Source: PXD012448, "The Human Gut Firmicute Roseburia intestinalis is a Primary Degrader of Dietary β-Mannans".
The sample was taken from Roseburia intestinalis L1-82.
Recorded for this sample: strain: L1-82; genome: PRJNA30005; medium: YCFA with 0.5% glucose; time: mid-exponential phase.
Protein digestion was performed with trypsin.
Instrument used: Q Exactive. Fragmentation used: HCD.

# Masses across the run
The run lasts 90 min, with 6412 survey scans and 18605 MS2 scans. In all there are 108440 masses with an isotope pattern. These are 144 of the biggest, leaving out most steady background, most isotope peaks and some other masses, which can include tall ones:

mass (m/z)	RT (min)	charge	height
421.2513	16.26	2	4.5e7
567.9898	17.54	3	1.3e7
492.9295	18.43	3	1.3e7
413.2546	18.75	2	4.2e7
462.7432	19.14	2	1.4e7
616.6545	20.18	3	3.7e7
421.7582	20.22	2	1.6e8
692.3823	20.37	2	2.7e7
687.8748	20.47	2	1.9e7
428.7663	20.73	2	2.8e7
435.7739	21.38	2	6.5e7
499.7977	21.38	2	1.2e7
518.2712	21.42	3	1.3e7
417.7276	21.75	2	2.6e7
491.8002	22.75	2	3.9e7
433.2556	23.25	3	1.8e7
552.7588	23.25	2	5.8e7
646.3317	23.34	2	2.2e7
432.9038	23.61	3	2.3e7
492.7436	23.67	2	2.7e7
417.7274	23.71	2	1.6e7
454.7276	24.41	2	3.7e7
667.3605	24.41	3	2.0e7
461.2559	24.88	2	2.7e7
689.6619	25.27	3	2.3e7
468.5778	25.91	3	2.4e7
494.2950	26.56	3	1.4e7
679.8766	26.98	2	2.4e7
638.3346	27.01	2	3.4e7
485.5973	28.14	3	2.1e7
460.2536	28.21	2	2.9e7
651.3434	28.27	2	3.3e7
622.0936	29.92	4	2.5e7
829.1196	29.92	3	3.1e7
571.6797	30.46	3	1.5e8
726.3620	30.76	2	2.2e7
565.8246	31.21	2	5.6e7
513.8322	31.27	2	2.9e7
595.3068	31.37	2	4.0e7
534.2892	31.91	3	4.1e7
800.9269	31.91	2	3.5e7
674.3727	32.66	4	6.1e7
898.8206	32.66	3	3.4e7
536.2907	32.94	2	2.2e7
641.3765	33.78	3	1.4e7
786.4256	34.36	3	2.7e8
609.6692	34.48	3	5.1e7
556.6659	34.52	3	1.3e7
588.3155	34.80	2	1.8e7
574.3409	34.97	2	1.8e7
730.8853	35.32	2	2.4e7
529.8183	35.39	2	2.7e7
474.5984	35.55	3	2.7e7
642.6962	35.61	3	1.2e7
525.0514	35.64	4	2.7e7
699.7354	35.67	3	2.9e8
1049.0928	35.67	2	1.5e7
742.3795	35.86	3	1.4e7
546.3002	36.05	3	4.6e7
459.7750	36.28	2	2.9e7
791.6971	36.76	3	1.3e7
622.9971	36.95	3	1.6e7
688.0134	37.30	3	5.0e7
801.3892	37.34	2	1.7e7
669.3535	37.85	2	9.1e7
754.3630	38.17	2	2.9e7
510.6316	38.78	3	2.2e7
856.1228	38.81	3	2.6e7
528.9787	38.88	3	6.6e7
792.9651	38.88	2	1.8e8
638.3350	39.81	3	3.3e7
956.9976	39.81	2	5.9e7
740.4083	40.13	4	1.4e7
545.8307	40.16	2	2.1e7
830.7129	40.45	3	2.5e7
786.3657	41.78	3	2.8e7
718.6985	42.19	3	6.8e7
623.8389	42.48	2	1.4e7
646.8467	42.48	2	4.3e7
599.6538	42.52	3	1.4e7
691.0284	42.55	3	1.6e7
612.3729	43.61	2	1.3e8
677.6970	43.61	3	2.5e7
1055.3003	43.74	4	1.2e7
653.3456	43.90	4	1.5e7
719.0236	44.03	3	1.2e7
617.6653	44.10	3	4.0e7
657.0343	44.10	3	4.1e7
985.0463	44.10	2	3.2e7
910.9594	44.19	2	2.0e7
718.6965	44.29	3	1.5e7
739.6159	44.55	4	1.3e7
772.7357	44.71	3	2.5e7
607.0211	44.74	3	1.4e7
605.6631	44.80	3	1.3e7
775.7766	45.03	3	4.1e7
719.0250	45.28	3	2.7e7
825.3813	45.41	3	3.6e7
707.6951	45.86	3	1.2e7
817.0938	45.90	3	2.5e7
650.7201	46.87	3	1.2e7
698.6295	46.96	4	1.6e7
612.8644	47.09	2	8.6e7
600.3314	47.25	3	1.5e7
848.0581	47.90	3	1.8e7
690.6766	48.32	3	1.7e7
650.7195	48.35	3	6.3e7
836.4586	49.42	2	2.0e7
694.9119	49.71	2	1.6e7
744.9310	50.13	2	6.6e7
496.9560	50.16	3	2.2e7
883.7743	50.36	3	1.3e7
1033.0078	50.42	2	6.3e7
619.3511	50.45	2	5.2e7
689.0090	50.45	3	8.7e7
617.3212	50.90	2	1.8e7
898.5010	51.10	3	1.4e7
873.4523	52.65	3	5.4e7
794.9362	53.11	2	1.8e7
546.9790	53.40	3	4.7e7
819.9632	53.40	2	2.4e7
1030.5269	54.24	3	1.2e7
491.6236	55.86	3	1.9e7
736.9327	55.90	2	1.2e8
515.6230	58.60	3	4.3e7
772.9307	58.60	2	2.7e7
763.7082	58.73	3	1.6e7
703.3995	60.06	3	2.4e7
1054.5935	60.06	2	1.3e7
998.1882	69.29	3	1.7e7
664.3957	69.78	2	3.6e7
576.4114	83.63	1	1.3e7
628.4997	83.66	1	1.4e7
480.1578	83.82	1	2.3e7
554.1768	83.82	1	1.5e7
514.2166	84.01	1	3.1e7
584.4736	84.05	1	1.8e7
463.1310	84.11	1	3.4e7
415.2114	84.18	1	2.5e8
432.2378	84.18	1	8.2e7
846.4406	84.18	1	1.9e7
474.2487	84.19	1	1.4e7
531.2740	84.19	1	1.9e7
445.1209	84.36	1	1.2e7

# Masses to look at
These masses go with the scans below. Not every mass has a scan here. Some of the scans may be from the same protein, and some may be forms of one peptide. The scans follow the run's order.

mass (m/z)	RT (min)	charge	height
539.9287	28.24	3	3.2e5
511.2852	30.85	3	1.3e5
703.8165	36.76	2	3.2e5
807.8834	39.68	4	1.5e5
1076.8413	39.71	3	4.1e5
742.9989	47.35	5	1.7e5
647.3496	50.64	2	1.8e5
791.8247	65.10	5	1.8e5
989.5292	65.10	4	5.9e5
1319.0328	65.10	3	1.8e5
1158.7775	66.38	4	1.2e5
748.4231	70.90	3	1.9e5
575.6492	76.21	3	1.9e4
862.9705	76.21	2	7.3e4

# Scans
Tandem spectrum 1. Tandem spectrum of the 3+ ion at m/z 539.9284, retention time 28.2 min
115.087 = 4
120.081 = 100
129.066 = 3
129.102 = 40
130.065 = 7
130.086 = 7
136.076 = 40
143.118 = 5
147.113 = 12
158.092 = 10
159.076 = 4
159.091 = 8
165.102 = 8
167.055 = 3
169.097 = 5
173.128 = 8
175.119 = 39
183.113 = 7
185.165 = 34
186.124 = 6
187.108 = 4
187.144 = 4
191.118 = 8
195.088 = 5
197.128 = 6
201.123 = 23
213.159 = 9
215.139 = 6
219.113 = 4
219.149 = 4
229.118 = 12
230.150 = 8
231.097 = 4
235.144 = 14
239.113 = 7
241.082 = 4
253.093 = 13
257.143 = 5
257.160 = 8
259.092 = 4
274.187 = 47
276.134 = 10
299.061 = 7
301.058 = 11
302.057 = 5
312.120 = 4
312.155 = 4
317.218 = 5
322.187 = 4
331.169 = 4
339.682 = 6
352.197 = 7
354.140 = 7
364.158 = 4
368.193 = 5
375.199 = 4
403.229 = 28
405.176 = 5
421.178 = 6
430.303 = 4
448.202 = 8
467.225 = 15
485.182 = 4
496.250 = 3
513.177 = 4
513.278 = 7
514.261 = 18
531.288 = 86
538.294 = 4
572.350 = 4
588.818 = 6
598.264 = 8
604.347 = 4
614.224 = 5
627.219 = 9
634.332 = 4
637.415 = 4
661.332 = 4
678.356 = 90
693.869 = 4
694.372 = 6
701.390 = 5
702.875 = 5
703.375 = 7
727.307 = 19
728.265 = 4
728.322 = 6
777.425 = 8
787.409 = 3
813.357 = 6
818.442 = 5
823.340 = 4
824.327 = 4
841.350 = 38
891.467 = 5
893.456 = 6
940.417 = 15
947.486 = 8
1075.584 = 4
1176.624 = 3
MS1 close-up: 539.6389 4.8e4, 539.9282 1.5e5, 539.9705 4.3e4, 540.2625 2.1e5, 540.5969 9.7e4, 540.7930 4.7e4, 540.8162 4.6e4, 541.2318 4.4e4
Ranking:
* LTHDMENVFQEVR: 99%
Annotated peaks: 175.119 -> y1, 274.187 -> y2, 403.229 -> y3, 531.288 -> y4, 678.356 -> y5, 339.682 -> y5^2, 777.425 -> y6, 891.467 -> y7, 215.139 -> b2, 352.197 -> b3, 467.225 -> b4, 598.264 -> b5, 727.307 -> b6, 364.158 -> b6^2, 841.350 -> b7, 421.178 -> b7^2, 940.417 -> b8, 158.092 -> y1-17, 257.160 -> y2-17, 513.278 -> y4-18, 514.261 -> y4-17, 257.143 -> y4-18^2, 661.332 -> y5-17, 331.169 -> y5-17^2, 197.128 -> b2-18, 823.340 -> b7-18, 824.327 -> b7-17, 187.144 -> a2, 813.357 -> a7, 201.123 -> internal EV-28, 229.118 -> internal EV, 239.113 -> internal TH, 253.093 -> internal HD, 276.134 -> internal FQ, 354.140 -> internal THD, 375.199 -> internal VFQ, 405.176 -> internal FQE, 485.182 -> internal THDM, 513.177 -> internal HDME, 120.081 -> imm. F

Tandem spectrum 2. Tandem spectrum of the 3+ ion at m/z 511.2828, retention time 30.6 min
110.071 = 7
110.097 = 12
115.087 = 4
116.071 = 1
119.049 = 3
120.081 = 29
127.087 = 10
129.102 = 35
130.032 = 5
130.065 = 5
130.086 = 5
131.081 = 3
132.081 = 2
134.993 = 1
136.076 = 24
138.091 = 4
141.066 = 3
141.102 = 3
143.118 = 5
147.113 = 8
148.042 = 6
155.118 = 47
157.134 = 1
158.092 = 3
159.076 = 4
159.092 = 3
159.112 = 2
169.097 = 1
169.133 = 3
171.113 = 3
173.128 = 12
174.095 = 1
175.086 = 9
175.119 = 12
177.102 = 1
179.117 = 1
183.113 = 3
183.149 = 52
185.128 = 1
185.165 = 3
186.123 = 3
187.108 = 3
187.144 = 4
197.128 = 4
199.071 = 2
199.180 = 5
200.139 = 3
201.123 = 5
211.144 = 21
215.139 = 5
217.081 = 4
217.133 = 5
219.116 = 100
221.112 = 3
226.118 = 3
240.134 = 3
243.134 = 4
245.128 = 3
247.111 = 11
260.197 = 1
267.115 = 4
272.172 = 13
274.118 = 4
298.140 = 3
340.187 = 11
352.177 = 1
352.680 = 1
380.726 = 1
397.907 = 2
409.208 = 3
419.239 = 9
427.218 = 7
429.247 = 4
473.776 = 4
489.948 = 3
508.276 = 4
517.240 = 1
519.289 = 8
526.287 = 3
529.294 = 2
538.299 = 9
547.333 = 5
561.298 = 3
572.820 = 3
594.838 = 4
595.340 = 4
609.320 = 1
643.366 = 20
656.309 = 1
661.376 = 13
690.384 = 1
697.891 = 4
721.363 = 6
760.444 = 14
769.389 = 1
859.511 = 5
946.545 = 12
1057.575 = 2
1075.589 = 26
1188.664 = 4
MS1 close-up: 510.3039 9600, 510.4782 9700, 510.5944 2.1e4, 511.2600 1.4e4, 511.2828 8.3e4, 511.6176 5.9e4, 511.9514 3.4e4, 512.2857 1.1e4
Ranking:
* M(ox)VPIESVVNKFPR: 99%
Annotated peaks: 175.119 -> y1, 272.172 -> y2, 419.239 -> y3, 547.333 -> y4, 661.376 -> y5, 760.444 -> y6, 380.726 -> y6^2, 859.511 -> y7, 946.545 -> y8, 473.776 -> y8^2, 1075.589 -> y9, 538.299 -> y9^2, 1188.664 -> y10, 594.838 -> y10^2, 643.366 -> y11^2, 429.247 -> y11^3, 247.111 -> b2, 158.092 -> y1-17, 1057.575 -> y9-18, 529.294 -> y9-18^2, 183.113 -> b2-64, 609.320 -> b6-64, 219.116 -> a2, 489.948 -> precursor-64^3, 340.187 -> internal PIE, 427.218 -> internal PIES, 526.287 -> internal PIESV, 120.081 -> imm. F, 595.340 -> y10^2 isotope

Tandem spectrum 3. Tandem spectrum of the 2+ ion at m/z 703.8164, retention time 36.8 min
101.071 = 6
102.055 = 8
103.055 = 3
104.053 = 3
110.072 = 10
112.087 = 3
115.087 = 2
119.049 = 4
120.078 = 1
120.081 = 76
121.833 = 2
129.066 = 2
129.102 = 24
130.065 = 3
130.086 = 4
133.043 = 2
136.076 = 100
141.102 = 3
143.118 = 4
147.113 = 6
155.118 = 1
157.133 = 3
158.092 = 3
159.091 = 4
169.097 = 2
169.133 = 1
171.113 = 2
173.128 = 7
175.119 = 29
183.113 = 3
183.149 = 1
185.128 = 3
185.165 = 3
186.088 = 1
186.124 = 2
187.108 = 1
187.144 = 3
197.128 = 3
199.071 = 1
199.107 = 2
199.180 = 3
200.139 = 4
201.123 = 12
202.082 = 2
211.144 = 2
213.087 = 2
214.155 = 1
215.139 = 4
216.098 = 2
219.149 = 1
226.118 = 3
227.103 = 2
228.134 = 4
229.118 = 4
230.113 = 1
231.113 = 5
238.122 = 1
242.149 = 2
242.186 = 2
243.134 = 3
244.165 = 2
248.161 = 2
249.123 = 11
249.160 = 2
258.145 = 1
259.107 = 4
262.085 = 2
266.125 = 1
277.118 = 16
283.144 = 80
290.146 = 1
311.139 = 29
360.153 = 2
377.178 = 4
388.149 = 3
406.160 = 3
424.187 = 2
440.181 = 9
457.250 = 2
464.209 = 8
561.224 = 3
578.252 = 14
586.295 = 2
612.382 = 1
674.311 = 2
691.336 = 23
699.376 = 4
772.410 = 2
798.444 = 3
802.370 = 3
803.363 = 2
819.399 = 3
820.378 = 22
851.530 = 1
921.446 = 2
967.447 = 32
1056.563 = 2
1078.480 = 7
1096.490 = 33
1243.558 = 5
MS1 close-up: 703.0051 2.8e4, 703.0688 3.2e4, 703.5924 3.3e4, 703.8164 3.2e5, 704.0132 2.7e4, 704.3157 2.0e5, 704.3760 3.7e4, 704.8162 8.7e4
Ranking:
* YFEFELNSSDR: 99%
Annotated peaks: 175.119 -> y1, 290.146 -> y2, 377.178 -> y3, 464.209 -> y4, 578.252 -> y5, 691.336 -> y6, 820.378 -> y7, 967.447 -> y8, 1096.490 -> y9, 1243.558 -> y10, 311.139 -> b2, 440.181 -> b3, 158.092 -> y1-17, 360.153 -> y3-17, 561.224 -> y5-17, 674.311 -> y6-17, 802.370 -> y7-18, 1078.480 -> y9-18, 283.144 -> a2, 200.139 -> internal LN-28, 202.082 -> internal NS, 215.139 -> internal EL-28, 228.134 -> internal LN, 243.134 -> internal EL, 249.123 -> internal FE-28, 259.107 -> internal FE-18, 277.118 -> internal FE, 388.149 -> internal EFE-18, 406.160 -> internal EFE, 424.187 -> internal FEF, 102.055 -> imm. E, 112.087 -> imm. R-17, 120.081 -> imm. F, 136.076 -> imm. Y

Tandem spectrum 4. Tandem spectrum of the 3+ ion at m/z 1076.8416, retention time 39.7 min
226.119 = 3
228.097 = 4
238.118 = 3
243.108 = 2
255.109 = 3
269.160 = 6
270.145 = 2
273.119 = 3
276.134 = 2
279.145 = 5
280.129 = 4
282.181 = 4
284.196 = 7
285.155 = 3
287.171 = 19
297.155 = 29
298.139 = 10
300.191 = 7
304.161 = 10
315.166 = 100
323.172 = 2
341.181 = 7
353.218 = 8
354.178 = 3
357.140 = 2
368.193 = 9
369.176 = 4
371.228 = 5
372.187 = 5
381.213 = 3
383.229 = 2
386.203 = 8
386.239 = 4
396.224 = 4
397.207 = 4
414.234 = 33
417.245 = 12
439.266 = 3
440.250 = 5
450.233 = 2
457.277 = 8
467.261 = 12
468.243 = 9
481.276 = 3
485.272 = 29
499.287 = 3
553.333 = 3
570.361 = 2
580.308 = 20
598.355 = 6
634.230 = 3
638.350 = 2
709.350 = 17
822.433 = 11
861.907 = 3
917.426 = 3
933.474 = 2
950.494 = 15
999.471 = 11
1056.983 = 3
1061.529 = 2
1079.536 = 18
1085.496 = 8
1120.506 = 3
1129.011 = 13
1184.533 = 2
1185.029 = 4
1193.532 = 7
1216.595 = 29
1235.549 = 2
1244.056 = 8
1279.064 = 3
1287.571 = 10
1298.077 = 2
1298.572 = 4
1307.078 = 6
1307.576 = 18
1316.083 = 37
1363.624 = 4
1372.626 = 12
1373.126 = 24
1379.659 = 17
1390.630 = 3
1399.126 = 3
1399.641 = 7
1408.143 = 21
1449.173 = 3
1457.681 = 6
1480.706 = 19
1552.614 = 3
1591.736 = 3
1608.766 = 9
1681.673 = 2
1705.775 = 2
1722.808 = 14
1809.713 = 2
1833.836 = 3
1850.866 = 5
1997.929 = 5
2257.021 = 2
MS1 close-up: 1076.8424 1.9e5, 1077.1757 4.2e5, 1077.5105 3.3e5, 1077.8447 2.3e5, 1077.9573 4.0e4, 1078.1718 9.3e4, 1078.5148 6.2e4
Ranking:
* NSLVAIGSTESGDFQNQTYHEQIEYLER: 99%
Annotated peaks: 304.161 -> y2, 417.245 -> y3, 580.308 -> y4, 709.350 -> y5, 822.433 -> y6, 950.494 -> y7, 1079.536 -> y8, 1216.595 -> y9, 1379.659 -> y10, 1480.706 -> y11, 1608.766 -> y12, 1722.808 -> y13, 861.907 -> y13^2, 1850.866 -> y14, 1997.929 -> y15, 999.471 -> y15^2, 1056.983 -> y16^2, 1085.496 -> y17^2, 2257.021 -> y18, 1129.011 -> y18^2, 1193.532 -> y19^2, 1244.056 -> y20^2, 1287.571 -> y21^2, 1316.083 -> y22^2, 1372.626 -> y23^2, 1408.143 -> y24^2, 1457.681 -> y25^2, 315.166 -> b3, 414.234 -> b4, 485.272 -> b5, 598.355 -> b6, 933.474 -> y7-17, 1061.529 -> y8-18, 1591.736 -> y12-17, 1705.775 -> y13-17, 1833.836 -> y14-17, 917.426 -> y14-17^2, 1120.506 -> y18-17^2, 1184.533 -> y19-18^2, 1185.029 -> y19-17^2, 1235.549 -> y20-17^2, 1279.064 -> y21-17^2, 1307.078 -> y22-18^2, 1307.576 -> y22-17^2, 1363.624 -> y23-18^2, 1399.126 -> y24-18^2, 1399.641 -> y24-17^2, 1449.173 -> y25-17^2, 297.155 -> b3-18, 298.139 -> b3-17, 396.224 -> b4-18, 397.207 -> b4-17, 467.261 -> b5-18, 468.243 -> b5-17, 638.350 -> b7-17, 287.171 -> a3, 386.239 -> a4, 457.277 -> a5, 570.361 -> a6, 243.108 -> internal QN, 276.134 -> internal FQ, 282.181 -> internal SLV-18, 284.196 -> internal LVA, 300.191 -> internal SLV, 371.228 -> internal SLVA, 1373.126 -> y23^2 isotope

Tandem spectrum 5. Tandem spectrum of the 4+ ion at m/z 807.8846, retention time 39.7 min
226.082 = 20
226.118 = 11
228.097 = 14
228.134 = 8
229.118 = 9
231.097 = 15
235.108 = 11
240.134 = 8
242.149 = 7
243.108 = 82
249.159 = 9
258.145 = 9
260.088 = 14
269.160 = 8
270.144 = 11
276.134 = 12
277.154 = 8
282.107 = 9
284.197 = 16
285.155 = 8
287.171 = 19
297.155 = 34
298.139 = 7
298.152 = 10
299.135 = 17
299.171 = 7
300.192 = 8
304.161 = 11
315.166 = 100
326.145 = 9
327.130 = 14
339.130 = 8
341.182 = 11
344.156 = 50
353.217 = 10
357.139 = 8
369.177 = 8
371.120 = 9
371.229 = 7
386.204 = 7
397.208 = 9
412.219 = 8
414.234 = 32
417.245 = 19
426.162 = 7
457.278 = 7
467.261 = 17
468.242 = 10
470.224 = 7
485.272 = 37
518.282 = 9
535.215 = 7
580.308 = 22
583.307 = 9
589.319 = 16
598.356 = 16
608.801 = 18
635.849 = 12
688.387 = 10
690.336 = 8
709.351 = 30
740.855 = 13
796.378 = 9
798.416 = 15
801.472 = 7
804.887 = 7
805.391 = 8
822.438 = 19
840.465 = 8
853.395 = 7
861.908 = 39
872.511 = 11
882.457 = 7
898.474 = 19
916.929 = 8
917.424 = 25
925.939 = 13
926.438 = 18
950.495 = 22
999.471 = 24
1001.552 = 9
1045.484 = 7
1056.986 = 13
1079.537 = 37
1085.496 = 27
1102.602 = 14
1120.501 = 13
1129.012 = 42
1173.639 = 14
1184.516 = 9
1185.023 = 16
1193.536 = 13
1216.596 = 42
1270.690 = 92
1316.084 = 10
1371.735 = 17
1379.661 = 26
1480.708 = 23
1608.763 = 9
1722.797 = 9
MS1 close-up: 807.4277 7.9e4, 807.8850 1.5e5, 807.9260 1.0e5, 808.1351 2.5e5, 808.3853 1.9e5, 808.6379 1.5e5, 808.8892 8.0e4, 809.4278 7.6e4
The same neutral mass as scan 4, at another charge and at about the same time. The peaks in common include that scan's y13, y13^2, y15^2, y16^2, y17^2, y18^2, y19^2 and y22^2.
Ranking:
* NSLVAIGSTESGDFQNQTYHEQIEYLER: 99%
Annotated peaks: 304.161 -> y2, 417.245 -> y3, 580.308 -> y4, 709.351 -> y5, 822.438 -> y6, 950.495 -> y7, 1079.537 -> y8, 1216.596 -> y9, 608.801 -> y9^2, 1379.661 -> y10, 690.336 -> y10^2, 1480.708 -> y11, 740.855 -> y11^2, 1608.763 -> y12, 804.887 -> y12^2, 1722.797 -> y13, 861.908 -> y13^2, 925.939 -> y14^2, 999.471 -> y15^2, 1056.986 -> y16^2, 1085.496 -> y17^2, 1129.012 -> y18^2, 1193.536 -> y19^2, 1316.084 -> y22^2, 315.166 -> b3, 414.234 -> b4, 485.272 -> b5, 598.356 -> b6, 796.378 -> y12-17^2, 853.395 -> y13-17^2, 916.929 -> y14-18^2, 917.424 -> y14-17^2, 1120.501 -> y18-17^2, 1185.023 -> y19-17^2, 297.155 -> b3-18, 298.139 -> b3-17, 397.208 -> b4-17, 467.261 -> b5-18, 468.242 -> b5-17, 287.171 -> a3, 457.278 -> a5, 231.097 -> internal TE, 240.134 -> internal IGS-18, 242.149 -> internal QI, 243.108 -> internal QN, 249.159 -> internal YL-28, 258.145 -> internal IGS, 260.088 -> internal SGD, 276.134 -> internal FQ, 277.154 -> internal YL, 284.197 -> internal LVA, 300.192 -> internal SLV, 326.145 -> internal NQT-18, 344.156 -> internal NQT, 371.229 -> internal SLVA, 805.391 -> y12^2 isotope, 926.438 -> y14^2 isotope

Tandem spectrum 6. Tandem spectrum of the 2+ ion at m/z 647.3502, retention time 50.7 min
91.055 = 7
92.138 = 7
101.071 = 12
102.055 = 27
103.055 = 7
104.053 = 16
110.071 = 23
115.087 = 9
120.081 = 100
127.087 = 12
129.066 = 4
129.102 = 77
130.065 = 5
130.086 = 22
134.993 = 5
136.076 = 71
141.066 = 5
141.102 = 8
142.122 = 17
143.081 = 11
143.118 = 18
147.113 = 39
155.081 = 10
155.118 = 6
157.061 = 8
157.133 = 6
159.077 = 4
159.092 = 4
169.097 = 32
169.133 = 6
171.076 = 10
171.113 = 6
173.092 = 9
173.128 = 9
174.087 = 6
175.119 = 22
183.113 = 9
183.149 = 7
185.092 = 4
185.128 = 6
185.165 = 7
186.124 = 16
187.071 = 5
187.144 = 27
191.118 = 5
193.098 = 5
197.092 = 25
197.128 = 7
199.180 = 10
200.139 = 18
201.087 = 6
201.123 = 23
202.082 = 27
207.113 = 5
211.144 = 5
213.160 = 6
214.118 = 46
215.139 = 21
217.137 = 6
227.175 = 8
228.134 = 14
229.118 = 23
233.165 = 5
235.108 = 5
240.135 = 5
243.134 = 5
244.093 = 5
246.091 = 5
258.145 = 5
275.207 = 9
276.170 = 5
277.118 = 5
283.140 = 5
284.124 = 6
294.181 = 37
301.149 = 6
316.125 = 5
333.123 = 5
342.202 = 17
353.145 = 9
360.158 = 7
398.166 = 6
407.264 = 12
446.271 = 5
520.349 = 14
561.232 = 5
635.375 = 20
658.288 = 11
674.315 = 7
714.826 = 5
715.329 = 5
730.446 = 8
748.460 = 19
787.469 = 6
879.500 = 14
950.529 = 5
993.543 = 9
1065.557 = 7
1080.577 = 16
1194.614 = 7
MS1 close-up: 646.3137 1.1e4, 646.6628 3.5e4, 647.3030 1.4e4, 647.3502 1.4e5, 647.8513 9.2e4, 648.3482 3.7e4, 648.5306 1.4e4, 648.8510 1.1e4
Ranking:
* VNSNMIDLLFK: 99%
Annotated peaks: 147.113 -> y1, 294.181 -> y2, 407.264 -> y3, 520.349 -> y4, 635.375 -> y5, 748.460 -> y6, 879.500 -> y7, 993.543 -> y8, 1080.577 -> y9, 1194.614 -> y10, 214.118 -> b2, 301.149 -> b3, 129.102 -> y1-18, 130.086 -> y1-17, 276.170 -> y2-18, 730.446 -> y6-18, 197.092 -> b2-17, 283.140 -> b3-18, 284.124 -> b3-17, 398.166 -> b4-17, 186.124 -> a2, 316.125 -> internal NSN, 333.123 -> internal SNM, 342.202 -> internal IDL, 360.158 -> internal MID, 104.053 -> imm. M, 120.081 -> imm. F

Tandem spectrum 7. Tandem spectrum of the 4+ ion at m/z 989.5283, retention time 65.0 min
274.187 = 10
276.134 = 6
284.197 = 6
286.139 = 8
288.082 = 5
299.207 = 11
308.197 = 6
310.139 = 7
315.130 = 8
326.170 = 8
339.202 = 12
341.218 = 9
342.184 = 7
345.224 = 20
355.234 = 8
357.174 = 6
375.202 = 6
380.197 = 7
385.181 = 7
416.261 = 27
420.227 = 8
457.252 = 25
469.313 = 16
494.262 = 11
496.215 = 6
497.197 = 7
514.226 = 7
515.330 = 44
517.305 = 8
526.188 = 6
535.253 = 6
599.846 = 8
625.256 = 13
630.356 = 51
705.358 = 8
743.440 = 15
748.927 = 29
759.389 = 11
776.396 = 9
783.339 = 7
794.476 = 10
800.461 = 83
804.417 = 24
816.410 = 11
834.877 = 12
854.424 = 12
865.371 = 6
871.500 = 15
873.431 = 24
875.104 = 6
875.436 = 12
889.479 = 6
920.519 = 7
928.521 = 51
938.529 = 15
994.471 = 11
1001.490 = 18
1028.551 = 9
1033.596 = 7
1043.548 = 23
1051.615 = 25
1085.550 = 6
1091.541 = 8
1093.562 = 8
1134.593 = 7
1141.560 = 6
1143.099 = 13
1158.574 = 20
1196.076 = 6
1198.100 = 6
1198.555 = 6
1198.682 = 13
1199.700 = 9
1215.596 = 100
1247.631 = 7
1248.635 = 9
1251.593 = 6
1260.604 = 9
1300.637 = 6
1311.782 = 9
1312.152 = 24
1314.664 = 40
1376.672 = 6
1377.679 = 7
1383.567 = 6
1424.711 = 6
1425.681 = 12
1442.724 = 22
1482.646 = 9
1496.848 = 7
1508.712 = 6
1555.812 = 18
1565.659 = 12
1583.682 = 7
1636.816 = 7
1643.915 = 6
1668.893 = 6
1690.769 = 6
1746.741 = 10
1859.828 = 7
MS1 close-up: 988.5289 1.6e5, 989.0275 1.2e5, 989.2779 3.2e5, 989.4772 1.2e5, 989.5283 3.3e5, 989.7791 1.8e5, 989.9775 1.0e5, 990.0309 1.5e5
Ranking:
* VALGKPEVGSIFLNAFQEGNNVIIQVGDDGAGIDVAAVR via the M+2 peak: 98%
Annotated peaks: 274.187 -> y2, 345.224 -> y3, 416.261 -> y4, 515.330 -> y5, 630.356 -> y6, 743.440 -> y7, 800.461 -> y8, 871.500 -> y9, 928.521 -> y10, 1043.548 -> y11, 1158.574 -> y12, 1215.596 -> y13, 1314.664 -> y14, 1442.724 -> y15, 1555.812 -> y16, 1668.893 -> y17, 284.197 -> b3, 341.218 -> b4, 469.313 -> b5, 794.476 -> b8, 938.529 -> b10, 1051.615 -> b11, 1198.682 -> b12, 599.846 -> b12^2, 1496.848 -> b15, 748.927 -> b15^2, 1643.915 -> b16, 1093.562 -> b21^2, 1143.099 -> b22^2, 1424.711 -> y15-18, 339.202 -> b7-18^2, 920.519 -> b10-18, 1033.596 -> b11-18, 517.305 -> b11-18^2, 1134.593 -> b22-17^2, 276.134 -> internal FQ, 286.139 -> internal EVG, 288.082 -> internal GDD, 299.207 -> internal LGK, 315.130 -> internal QEG, 326.170 -> internal PEV, 355.234 -> internal IIQ, 357.174 -> internal AGID, 375.202 -> internal FLN, 385.181 -> internal GNNV

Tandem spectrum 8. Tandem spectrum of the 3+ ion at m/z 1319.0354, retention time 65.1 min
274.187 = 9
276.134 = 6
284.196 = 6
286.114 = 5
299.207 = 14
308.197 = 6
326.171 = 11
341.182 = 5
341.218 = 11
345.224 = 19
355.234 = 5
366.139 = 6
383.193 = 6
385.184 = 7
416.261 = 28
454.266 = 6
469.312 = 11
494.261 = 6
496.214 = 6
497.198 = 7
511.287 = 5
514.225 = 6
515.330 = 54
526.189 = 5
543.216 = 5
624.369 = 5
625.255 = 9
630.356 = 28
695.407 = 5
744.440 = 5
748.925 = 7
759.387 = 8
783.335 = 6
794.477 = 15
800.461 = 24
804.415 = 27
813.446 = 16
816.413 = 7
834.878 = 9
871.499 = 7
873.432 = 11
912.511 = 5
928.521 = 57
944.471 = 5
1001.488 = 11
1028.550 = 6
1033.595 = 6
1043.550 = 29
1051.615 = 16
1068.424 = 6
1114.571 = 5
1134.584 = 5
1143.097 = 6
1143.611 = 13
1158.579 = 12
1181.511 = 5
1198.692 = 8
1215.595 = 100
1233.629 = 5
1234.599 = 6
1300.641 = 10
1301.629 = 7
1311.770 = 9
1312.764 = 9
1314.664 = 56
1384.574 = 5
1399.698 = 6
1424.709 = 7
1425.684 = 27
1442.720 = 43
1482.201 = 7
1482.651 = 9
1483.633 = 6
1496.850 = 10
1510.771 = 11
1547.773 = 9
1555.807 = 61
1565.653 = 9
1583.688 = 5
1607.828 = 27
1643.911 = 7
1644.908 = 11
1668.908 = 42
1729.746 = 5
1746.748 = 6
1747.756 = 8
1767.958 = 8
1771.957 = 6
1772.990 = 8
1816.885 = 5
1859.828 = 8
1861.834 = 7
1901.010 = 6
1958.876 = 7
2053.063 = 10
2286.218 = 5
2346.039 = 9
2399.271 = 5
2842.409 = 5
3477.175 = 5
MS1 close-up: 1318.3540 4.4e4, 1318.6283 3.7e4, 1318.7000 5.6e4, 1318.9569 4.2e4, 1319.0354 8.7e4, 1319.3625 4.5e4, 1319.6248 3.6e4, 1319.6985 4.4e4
Ranking:
* VALGKPEVGSIFLNAFQEGNNVIIQVGDDGAGIDVAAVR via the M+2 peak: 98%
Annotated peaks: 274.187 -> y2, 345.224 -> y3, 416.261 -> y4, 515.330 -> y5, 630.356 -> y6, 800.461 -> y8, 871.499 -> y9, 928.521 -> y10, 1043.550 -> y11, 1158.579 -> y12, 1215.595 -> y13, 1314.664 -> y14, 1442.720 -> y15, 1555.807 -> y16, 1767.958 -> y18, 2053.063 -> y21, 284.196 -> b3, 341.218 -> b4, 469.312 -> b5, 695.407 -> b7, 794.477 -> b8, 1051.615 -> b11, 1198.692 -> b12, 1311.770 -> b13, 1496.850 -> b15, 748.925 -> b15^2, 1643.911 -> b16, 1771.957 -> b17, 1901.010 -> b18, 1143.097 -> b22^2, 1424.709 -> y15-18, 1425.684 -> y15-17, 1033.595 -> b11-18, 1134.584 -> b22-17^2, 276.134 -> internal FQ, 286.114 -> internal GNN, 299.207 -> internal LGK, 326.171 -> internal PEV, 355.234 -> internal IIQ, 383.193 -> internal PEVG, 385.184 -> internal GNNV, 454.266 -> internal KPEV, 1312.764 -> b13 isotope, 1644.908 -> b16 isotope

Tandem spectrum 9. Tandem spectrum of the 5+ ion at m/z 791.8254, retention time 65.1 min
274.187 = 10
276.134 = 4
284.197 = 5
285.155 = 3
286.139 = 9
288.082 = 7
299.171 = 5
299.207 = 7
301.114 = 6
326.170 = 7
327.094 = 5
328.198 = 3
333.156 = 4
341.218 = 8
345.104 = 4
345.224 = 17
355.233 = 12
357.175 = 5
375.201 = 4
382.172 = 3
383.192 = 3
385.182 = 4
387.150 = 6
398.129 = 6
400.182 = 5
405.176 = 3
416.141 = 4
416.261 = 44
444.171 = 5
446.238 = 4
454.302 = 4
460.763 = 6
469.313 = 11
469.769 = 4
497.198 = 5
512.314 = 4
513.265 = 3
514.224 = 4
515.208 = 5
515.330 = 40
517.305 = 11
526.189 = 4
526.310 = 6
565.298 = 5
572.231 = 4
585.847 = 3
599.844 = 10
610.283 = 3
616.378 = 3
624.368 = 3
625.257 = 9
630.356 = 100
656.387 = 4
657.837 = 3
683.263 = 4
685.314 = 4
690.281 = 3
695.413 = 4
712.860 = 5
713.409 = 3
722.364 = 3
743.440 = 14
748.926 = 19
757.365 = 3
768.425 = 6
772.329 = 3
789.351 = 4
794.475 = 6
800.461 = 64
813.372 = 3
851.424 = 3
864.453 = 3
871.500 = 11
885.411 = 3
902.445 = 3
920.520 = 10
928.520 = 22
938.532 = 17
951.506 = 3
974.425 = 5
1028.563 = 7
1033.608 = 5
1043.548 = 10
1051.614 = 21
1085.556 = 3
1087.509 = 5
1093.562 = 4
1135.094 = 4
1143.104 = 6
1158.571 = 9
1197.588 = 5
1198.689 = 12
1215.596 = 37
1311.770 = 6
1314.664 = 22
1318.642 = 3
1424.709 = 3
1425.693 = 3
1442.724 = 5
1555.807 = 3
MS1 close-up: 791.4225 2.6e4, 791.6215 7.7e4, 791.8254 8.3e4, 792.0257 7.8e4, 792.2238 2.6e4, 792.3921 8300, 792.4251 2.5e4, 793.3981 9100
Ranking:
* VALGKPEVGSIFLNAFQEGNNVIIQVGDDGAGIDVAAVR via the M+2 peak: 98%
Annotated peaks: 274.187 -> y2, 345.224 -> y3, 416.261 -> y4, 515.330 -> y5, 630.356 -> y6, 743.440 -> y7, 800.461 -> y8, 871.500 -> y9, 928.520 -> y10, 1043.548 -> y11, 1158.571 -> y12, 1215.596 -> y13, 1314.664 -> y14, 657.837 -> y14^2, 1442.724 -> y15, 1555.807 -> y16, 284.197 -> b3, 341.218 -> b4, 469.313 -> b5, 695.413 -> b7, 794.475 -> b8, 938.532 -> b10, 469.769 -> b10^2, 1051.614 -> b11, 526.310 -> b11^2, 1198.689 -> b12, 599.844 -> b12^2, 1311.770 -> b13, 656.387 -> b13^2, 713.409 -> b14^2, 748.926 -> b15^2, 1093.562 -> b21^2, 1143.104 -> b22^2, 328.198 -> y3-17, 1197.588 -> y13-18, 1424.709 -> y15-18, 1425.693 -> y15-17, 712.860 -> y15-18^2, 920.520 -> b10-18, 460.763 -> b10-18^2, 1033.608 -> b11-18, 517.305 -> b11-18^2, 276.134 -> internal FQ, 285.155 -> internal QVG, 286.139 -> internal EVG, 288.082 -> internal GDD, 299.171 -> internal LNA, 299.207 -> internal LGK, 301.114 -> internal EGN, 326.170 -> internal PEV, 333.156 -> internal NAF, 345.104 -> internal GDDG, 355.233 -> internal IIQ, 357.175 -> internal AGID, 375.201 -> internal FLN, 383.192 -> internal PEVG, 385.182 -> internal GNNV, 387.150 -> internal VGDD, 400.182 -> internal QVGD, 405.176 -> internal FQE, 446.238 -> internal FLNA, 454.302 -> internal VIIQ

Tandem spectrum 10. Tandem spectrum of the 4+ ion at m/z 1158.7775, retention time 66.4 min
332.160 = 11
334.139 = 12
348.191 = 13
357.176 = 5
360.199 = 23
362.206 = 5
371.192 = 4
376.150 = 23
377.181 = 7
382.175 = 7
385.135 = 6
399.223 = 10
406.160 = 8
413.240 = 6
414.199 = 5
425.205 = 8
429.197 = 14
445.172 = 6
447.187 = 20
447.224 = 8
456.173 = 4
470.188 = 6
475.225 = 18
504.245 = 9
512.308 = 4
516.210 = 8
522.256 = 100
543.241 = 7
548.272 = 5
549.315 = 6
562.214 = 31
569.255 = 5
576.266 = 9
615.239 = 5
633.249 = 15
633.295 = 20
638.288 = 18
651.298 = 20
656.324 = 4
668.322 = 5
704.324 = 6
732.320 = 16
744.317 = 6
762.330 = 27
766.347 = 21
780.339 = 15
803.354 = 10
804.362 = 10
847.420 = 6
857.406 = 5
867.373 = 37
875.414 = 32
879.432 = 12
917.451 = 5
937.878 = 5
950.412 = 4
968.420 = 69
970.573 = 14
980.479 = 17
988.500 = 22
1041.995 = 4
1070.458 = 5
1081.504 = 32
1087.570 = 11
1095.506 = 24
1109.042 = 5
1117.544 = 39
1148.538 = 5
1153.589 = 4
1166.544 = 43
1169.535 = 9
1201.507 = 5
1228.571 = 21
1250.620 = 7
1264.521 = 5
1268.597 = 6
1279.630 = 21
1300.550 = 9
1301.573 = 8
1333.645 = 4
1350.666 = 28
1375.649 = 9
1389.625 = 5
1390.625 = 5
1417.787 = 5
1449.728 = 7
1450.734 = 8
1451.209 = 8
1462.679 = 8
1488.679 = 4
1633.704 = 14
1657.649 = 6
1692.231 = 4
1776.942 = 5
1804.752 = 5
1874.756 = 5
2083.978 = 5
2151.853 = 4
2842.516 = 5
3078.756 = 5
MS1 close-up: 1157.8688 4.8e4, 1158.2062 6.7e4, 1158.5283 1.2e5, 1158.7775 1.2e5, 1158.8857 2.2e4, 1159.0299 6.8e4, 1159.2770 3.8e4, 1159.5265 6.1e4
Ranking:
* AVEEFGEIIVYNPTSQEIEDEHFDNDFSFFITSEEPYDK via the M+2 peak: 90%
* AVEEFGEIIVYN(deam)PTSQEIEDEHFDNDFSFFITSEEPYDK via the M+1 peak: 5%
Annotated peaks (top candidate): 425.205 -> y3, 522.256 -> y4, 651.298 -> y5, 780.339 -> y6, 867.373 -> y7, 968.420 -> y8, 1081.504 -> y9, 1228.571 -> y10, 1375.649 -> y11, 1462.679 -> y12, 1633.704 -> y27^2, 429.197 -> b4, 576.266 -> b5, 762.330 -> b7, 875.414 -> b8, 988.500 -> b9, 1087.570 -> b10, 1250.620 -> b11, 504.245 -> y4-18, 950.412 -> y8-18, 744.317 -> b7-18, 857.406 -> b8-18, 548.272 -> a5, 847.420 -> a8, 334.139 -> internal EFG, 362.206 -> internal FIT, 371.192 -> internal QEI, 376.150 -> internal PYD, 377.181 -> internal VYN, 382.175 -> internal FSF, 406.160 -> internal EEF, 413.240 -> internal GEII, 414.199 -> internal PTSQ, 447.224 -> internal FGEI, 543.241 -> internal PTSQE, 656.324 -> internal PTSQEI

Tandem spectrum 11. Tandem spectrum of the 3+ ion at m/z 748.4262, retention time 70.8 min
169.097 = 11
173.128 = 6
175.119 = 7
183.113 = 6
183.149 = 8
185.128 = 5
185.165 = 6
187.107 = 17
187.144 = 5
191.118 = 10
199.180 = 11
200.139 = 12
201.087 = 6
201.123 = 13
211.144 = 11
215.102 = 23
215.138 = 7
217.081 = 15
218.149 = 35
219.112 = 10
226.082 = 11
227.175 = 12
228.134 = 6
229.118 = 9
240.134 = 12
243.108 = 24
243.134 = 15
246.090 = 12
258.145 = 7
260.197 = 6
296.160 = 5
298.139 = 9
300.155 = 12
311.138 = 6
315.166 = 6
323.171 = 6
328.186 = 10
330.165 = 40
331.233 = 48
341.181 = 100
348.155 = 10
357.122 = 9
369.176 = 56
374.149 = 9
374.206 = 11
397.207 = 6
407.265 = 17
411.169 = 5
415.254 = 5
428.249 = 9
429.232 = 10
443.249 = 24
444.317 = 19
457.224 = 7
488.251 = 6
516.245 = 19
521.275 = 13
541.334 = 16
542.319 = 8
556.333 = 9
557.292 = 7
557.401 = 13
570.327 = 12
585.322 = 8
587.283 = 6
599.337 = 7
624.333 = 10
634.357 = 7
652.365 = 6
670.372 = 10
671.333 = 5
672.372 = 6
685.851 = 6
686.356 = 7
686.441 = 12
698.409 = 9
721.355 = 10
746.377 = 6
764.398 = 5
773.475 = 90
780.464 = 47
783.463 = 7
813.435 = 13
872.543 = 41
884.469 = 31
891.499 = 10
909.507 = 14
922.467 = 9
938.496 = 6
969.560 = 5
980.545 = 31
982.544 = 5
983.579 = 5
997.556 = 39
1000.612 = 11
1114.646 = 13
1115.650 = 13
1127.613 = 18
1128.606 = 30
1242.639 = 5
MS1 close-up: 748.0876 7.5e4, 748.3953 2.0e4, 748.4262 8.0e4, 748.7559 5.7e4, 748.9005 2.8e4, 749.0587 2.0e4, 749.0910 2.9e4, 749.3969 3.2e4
Ranking:
* VDIEKLDALMNQVSELIIAK via the M+1 peak: 99%
Annotated peaks: 218.149 -> y2, 331.233 -> y3, 444.317 -> y4, 557.401 -> y5, 686.441 -> y6, 773.475 -> y7, 872.543 -> y8, 1114.646 -> y10, 215.102 -> b2, 328.186 -> b3, 457.224 -> b4, 585.322 -> b5, 698.409 -> b6, 813.435 -> b7, 884.469 -> b8, 997.556 -> b9, 1242.639 -> b11, 685.851 -> b12^2, 200.139 -> y2-18, 201.123 -> y2-17, 983.579 -> y9-17, 187.107 -> a2, 429.232 -> a4, 969.560 -> a9, 300.155 -> internal LDA, 315.166 -> internal QVS, 330.165 -> internal SEL, 374.149 -> internal MNQ, 428.249 -> internal KLDA, 443.249 -> internal SELI, 686.356 -> b12^2 isotope, 1115.650 -> y10 isotope

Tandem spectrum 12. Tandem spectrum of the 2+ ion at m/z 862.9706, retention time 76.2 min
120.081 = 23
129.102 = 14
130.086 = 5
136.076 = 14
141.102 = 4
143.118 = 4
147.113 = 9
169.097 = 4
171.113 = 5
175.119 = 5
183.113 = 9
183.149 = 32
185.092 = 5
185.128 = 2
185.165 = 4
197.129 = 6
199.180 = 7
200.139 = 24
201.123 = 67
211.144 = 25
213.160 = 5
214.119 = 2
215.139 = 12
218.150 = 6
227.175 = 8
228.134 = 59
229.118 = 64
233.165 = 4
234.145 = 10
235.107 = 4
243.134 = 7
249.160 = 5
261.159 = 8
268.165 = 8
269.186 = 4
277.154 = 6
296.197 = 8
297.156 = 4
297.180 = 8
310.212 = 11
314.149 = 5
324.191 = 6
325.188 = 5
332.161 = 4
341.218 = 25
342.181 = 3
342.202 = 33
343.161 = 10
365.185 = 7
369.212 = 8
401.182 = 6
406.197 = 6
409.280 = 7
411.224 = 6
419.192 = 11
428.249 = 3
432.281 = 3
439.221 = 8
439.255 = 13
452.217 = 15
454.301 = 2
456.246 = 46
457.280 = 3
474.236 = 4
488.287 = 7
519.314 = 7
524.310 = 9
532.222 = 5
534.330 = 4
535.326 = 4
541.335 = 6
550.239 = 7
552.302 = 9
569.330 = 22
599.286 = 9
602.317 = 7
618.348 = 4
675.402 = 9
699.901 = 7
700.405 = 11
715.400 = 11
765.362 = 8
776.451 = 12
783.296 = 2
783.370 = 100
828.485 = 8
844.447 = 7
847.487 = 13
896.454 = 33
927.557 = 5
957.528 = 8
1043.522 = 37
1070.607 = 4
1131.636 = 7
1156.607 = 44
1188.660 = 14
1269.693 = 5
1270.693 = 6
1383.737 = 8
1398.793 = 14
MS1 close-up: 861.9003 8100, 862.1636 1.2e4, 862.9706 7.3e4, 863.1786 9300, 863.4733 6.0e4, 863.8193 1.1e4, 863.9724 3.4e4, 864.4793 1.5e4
Ranking:
* DIINILFLPSFSMSK: 99%
Annotated peaks: 147.113 -> y1, 234.145 -> y2, 365.185 -> y3, 452.217 -> y4, 599.286 -> y5, 783.370 -> y7, 896.454 -> y8, 1043.522 -> y9, 1156.607 -> y10, 1269.693 -> y11, 1383.737 -> y12, 229.118 -> b2, 342.202 -> b3, 456.246 -> b4, 569.330 -> b5, 129.102 -> y1-18, 130.086 -> y1-17, 765.362 -> y7-18, 324.191 -> b3-18, 439.221 -> b4-17, 552.302 -> b5-17, 201.123 -> a2, 428.249 -> a4, 541.335 -> a5, 183.149 -> internal LP-28, 185.092 -> internal PS, 199.180 -> internal II-28, 200.139 -> internal IN-28, 211.144 -> internal LP, 227.175 -> internal II, 228.134 -> internal IN, 233.165 -> internal LF-28, 235.107 -> internal SF, 261.159 -> internal LF, 314.149 -> internal PSF-18, 332.161 -> internal PSF, 341.218 -> internal IIN, 419.192 -> internal PSFS, 454.301 -> internal IINI, 488.287 -> internal NILF, 120.081 -> imm. F, 1270.693 -> y11 isotope

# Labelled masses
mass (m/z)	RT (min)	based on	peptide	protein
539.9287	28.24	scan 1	LTHDMENVFQEVR	Chemotaxis protein CheA (C7GBT4)
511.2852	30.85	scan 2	M(ox)VPIESVVNKFPR	Chemotaxis protein CheA (C7GBT4)
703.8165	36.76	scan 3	YFEFELNSSDR	Chemotaxis protein CheA (C7GBT4)
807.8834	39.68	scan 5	NSLVAIGSTESGDFQNQTYHEQIEYLER	Chemotaxis protein CheA (C7GBT4)
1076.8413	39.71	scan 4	NSLVAIGSTESGDFQNQTYHEQIEYLER	Chemotaxis protein CheA (C7GBT4)
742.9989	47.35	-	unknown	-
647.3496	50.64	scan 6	VNSNMIDLLFK	Chemotaxis protein CheA (C7GBT4)
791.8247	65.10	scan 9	VALGKPEVGSIFLNAFQEGNNVIIQVGDDGAGIDVAAVR via the M+2 peak	Chemotaxis protein CheA (C7GBT4)
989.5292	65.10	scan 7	VALGKPEVGSIFLNAFQEGNNVIIQVGDDGAGIDVAAVR via the M+2 peak	Chemotaxis protein CheA (C7GBT4)
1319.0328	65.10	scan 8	VALGKPEVGSIFLNAFQEGNNVIIQVGDDGAGIDVAAVR via the M+2 peak	Chemotaxis protein CheA (C7GBT4)
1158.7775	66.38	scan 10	AVEEFGEIIVYNPTSQEIEDEHFDNDFSFFITSEEPYDK via the M+2 peak	Chemotaxis protein CheA (C7GBT4)
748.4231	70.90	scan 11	VDIEKLDALMNQVSELIIAK via the M+1 peak	Chemotaxis protein CheA (C7GBT4)
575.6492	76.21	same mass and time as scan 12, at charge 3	DIINILFLPSFSMSK	Chemotaxis protein CheA (C7GBT4)
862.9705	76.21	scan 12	DIINILFLPSFSMSK	Chemotaxis protein CheA (C7GBT4)

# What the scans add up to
- Scans 1, 2, 3, 4, 5, 6, 7, 8, 9, 10, 11 and 12: 9 peptides of Chemotaxis protein CheA (ROSINTL182_07369, C7GBT4). These scans cover residues 69-81, 87-97, 163-173, 210-248, 333-380, 394-406, 461-499 and 520-534 of its 710 residues.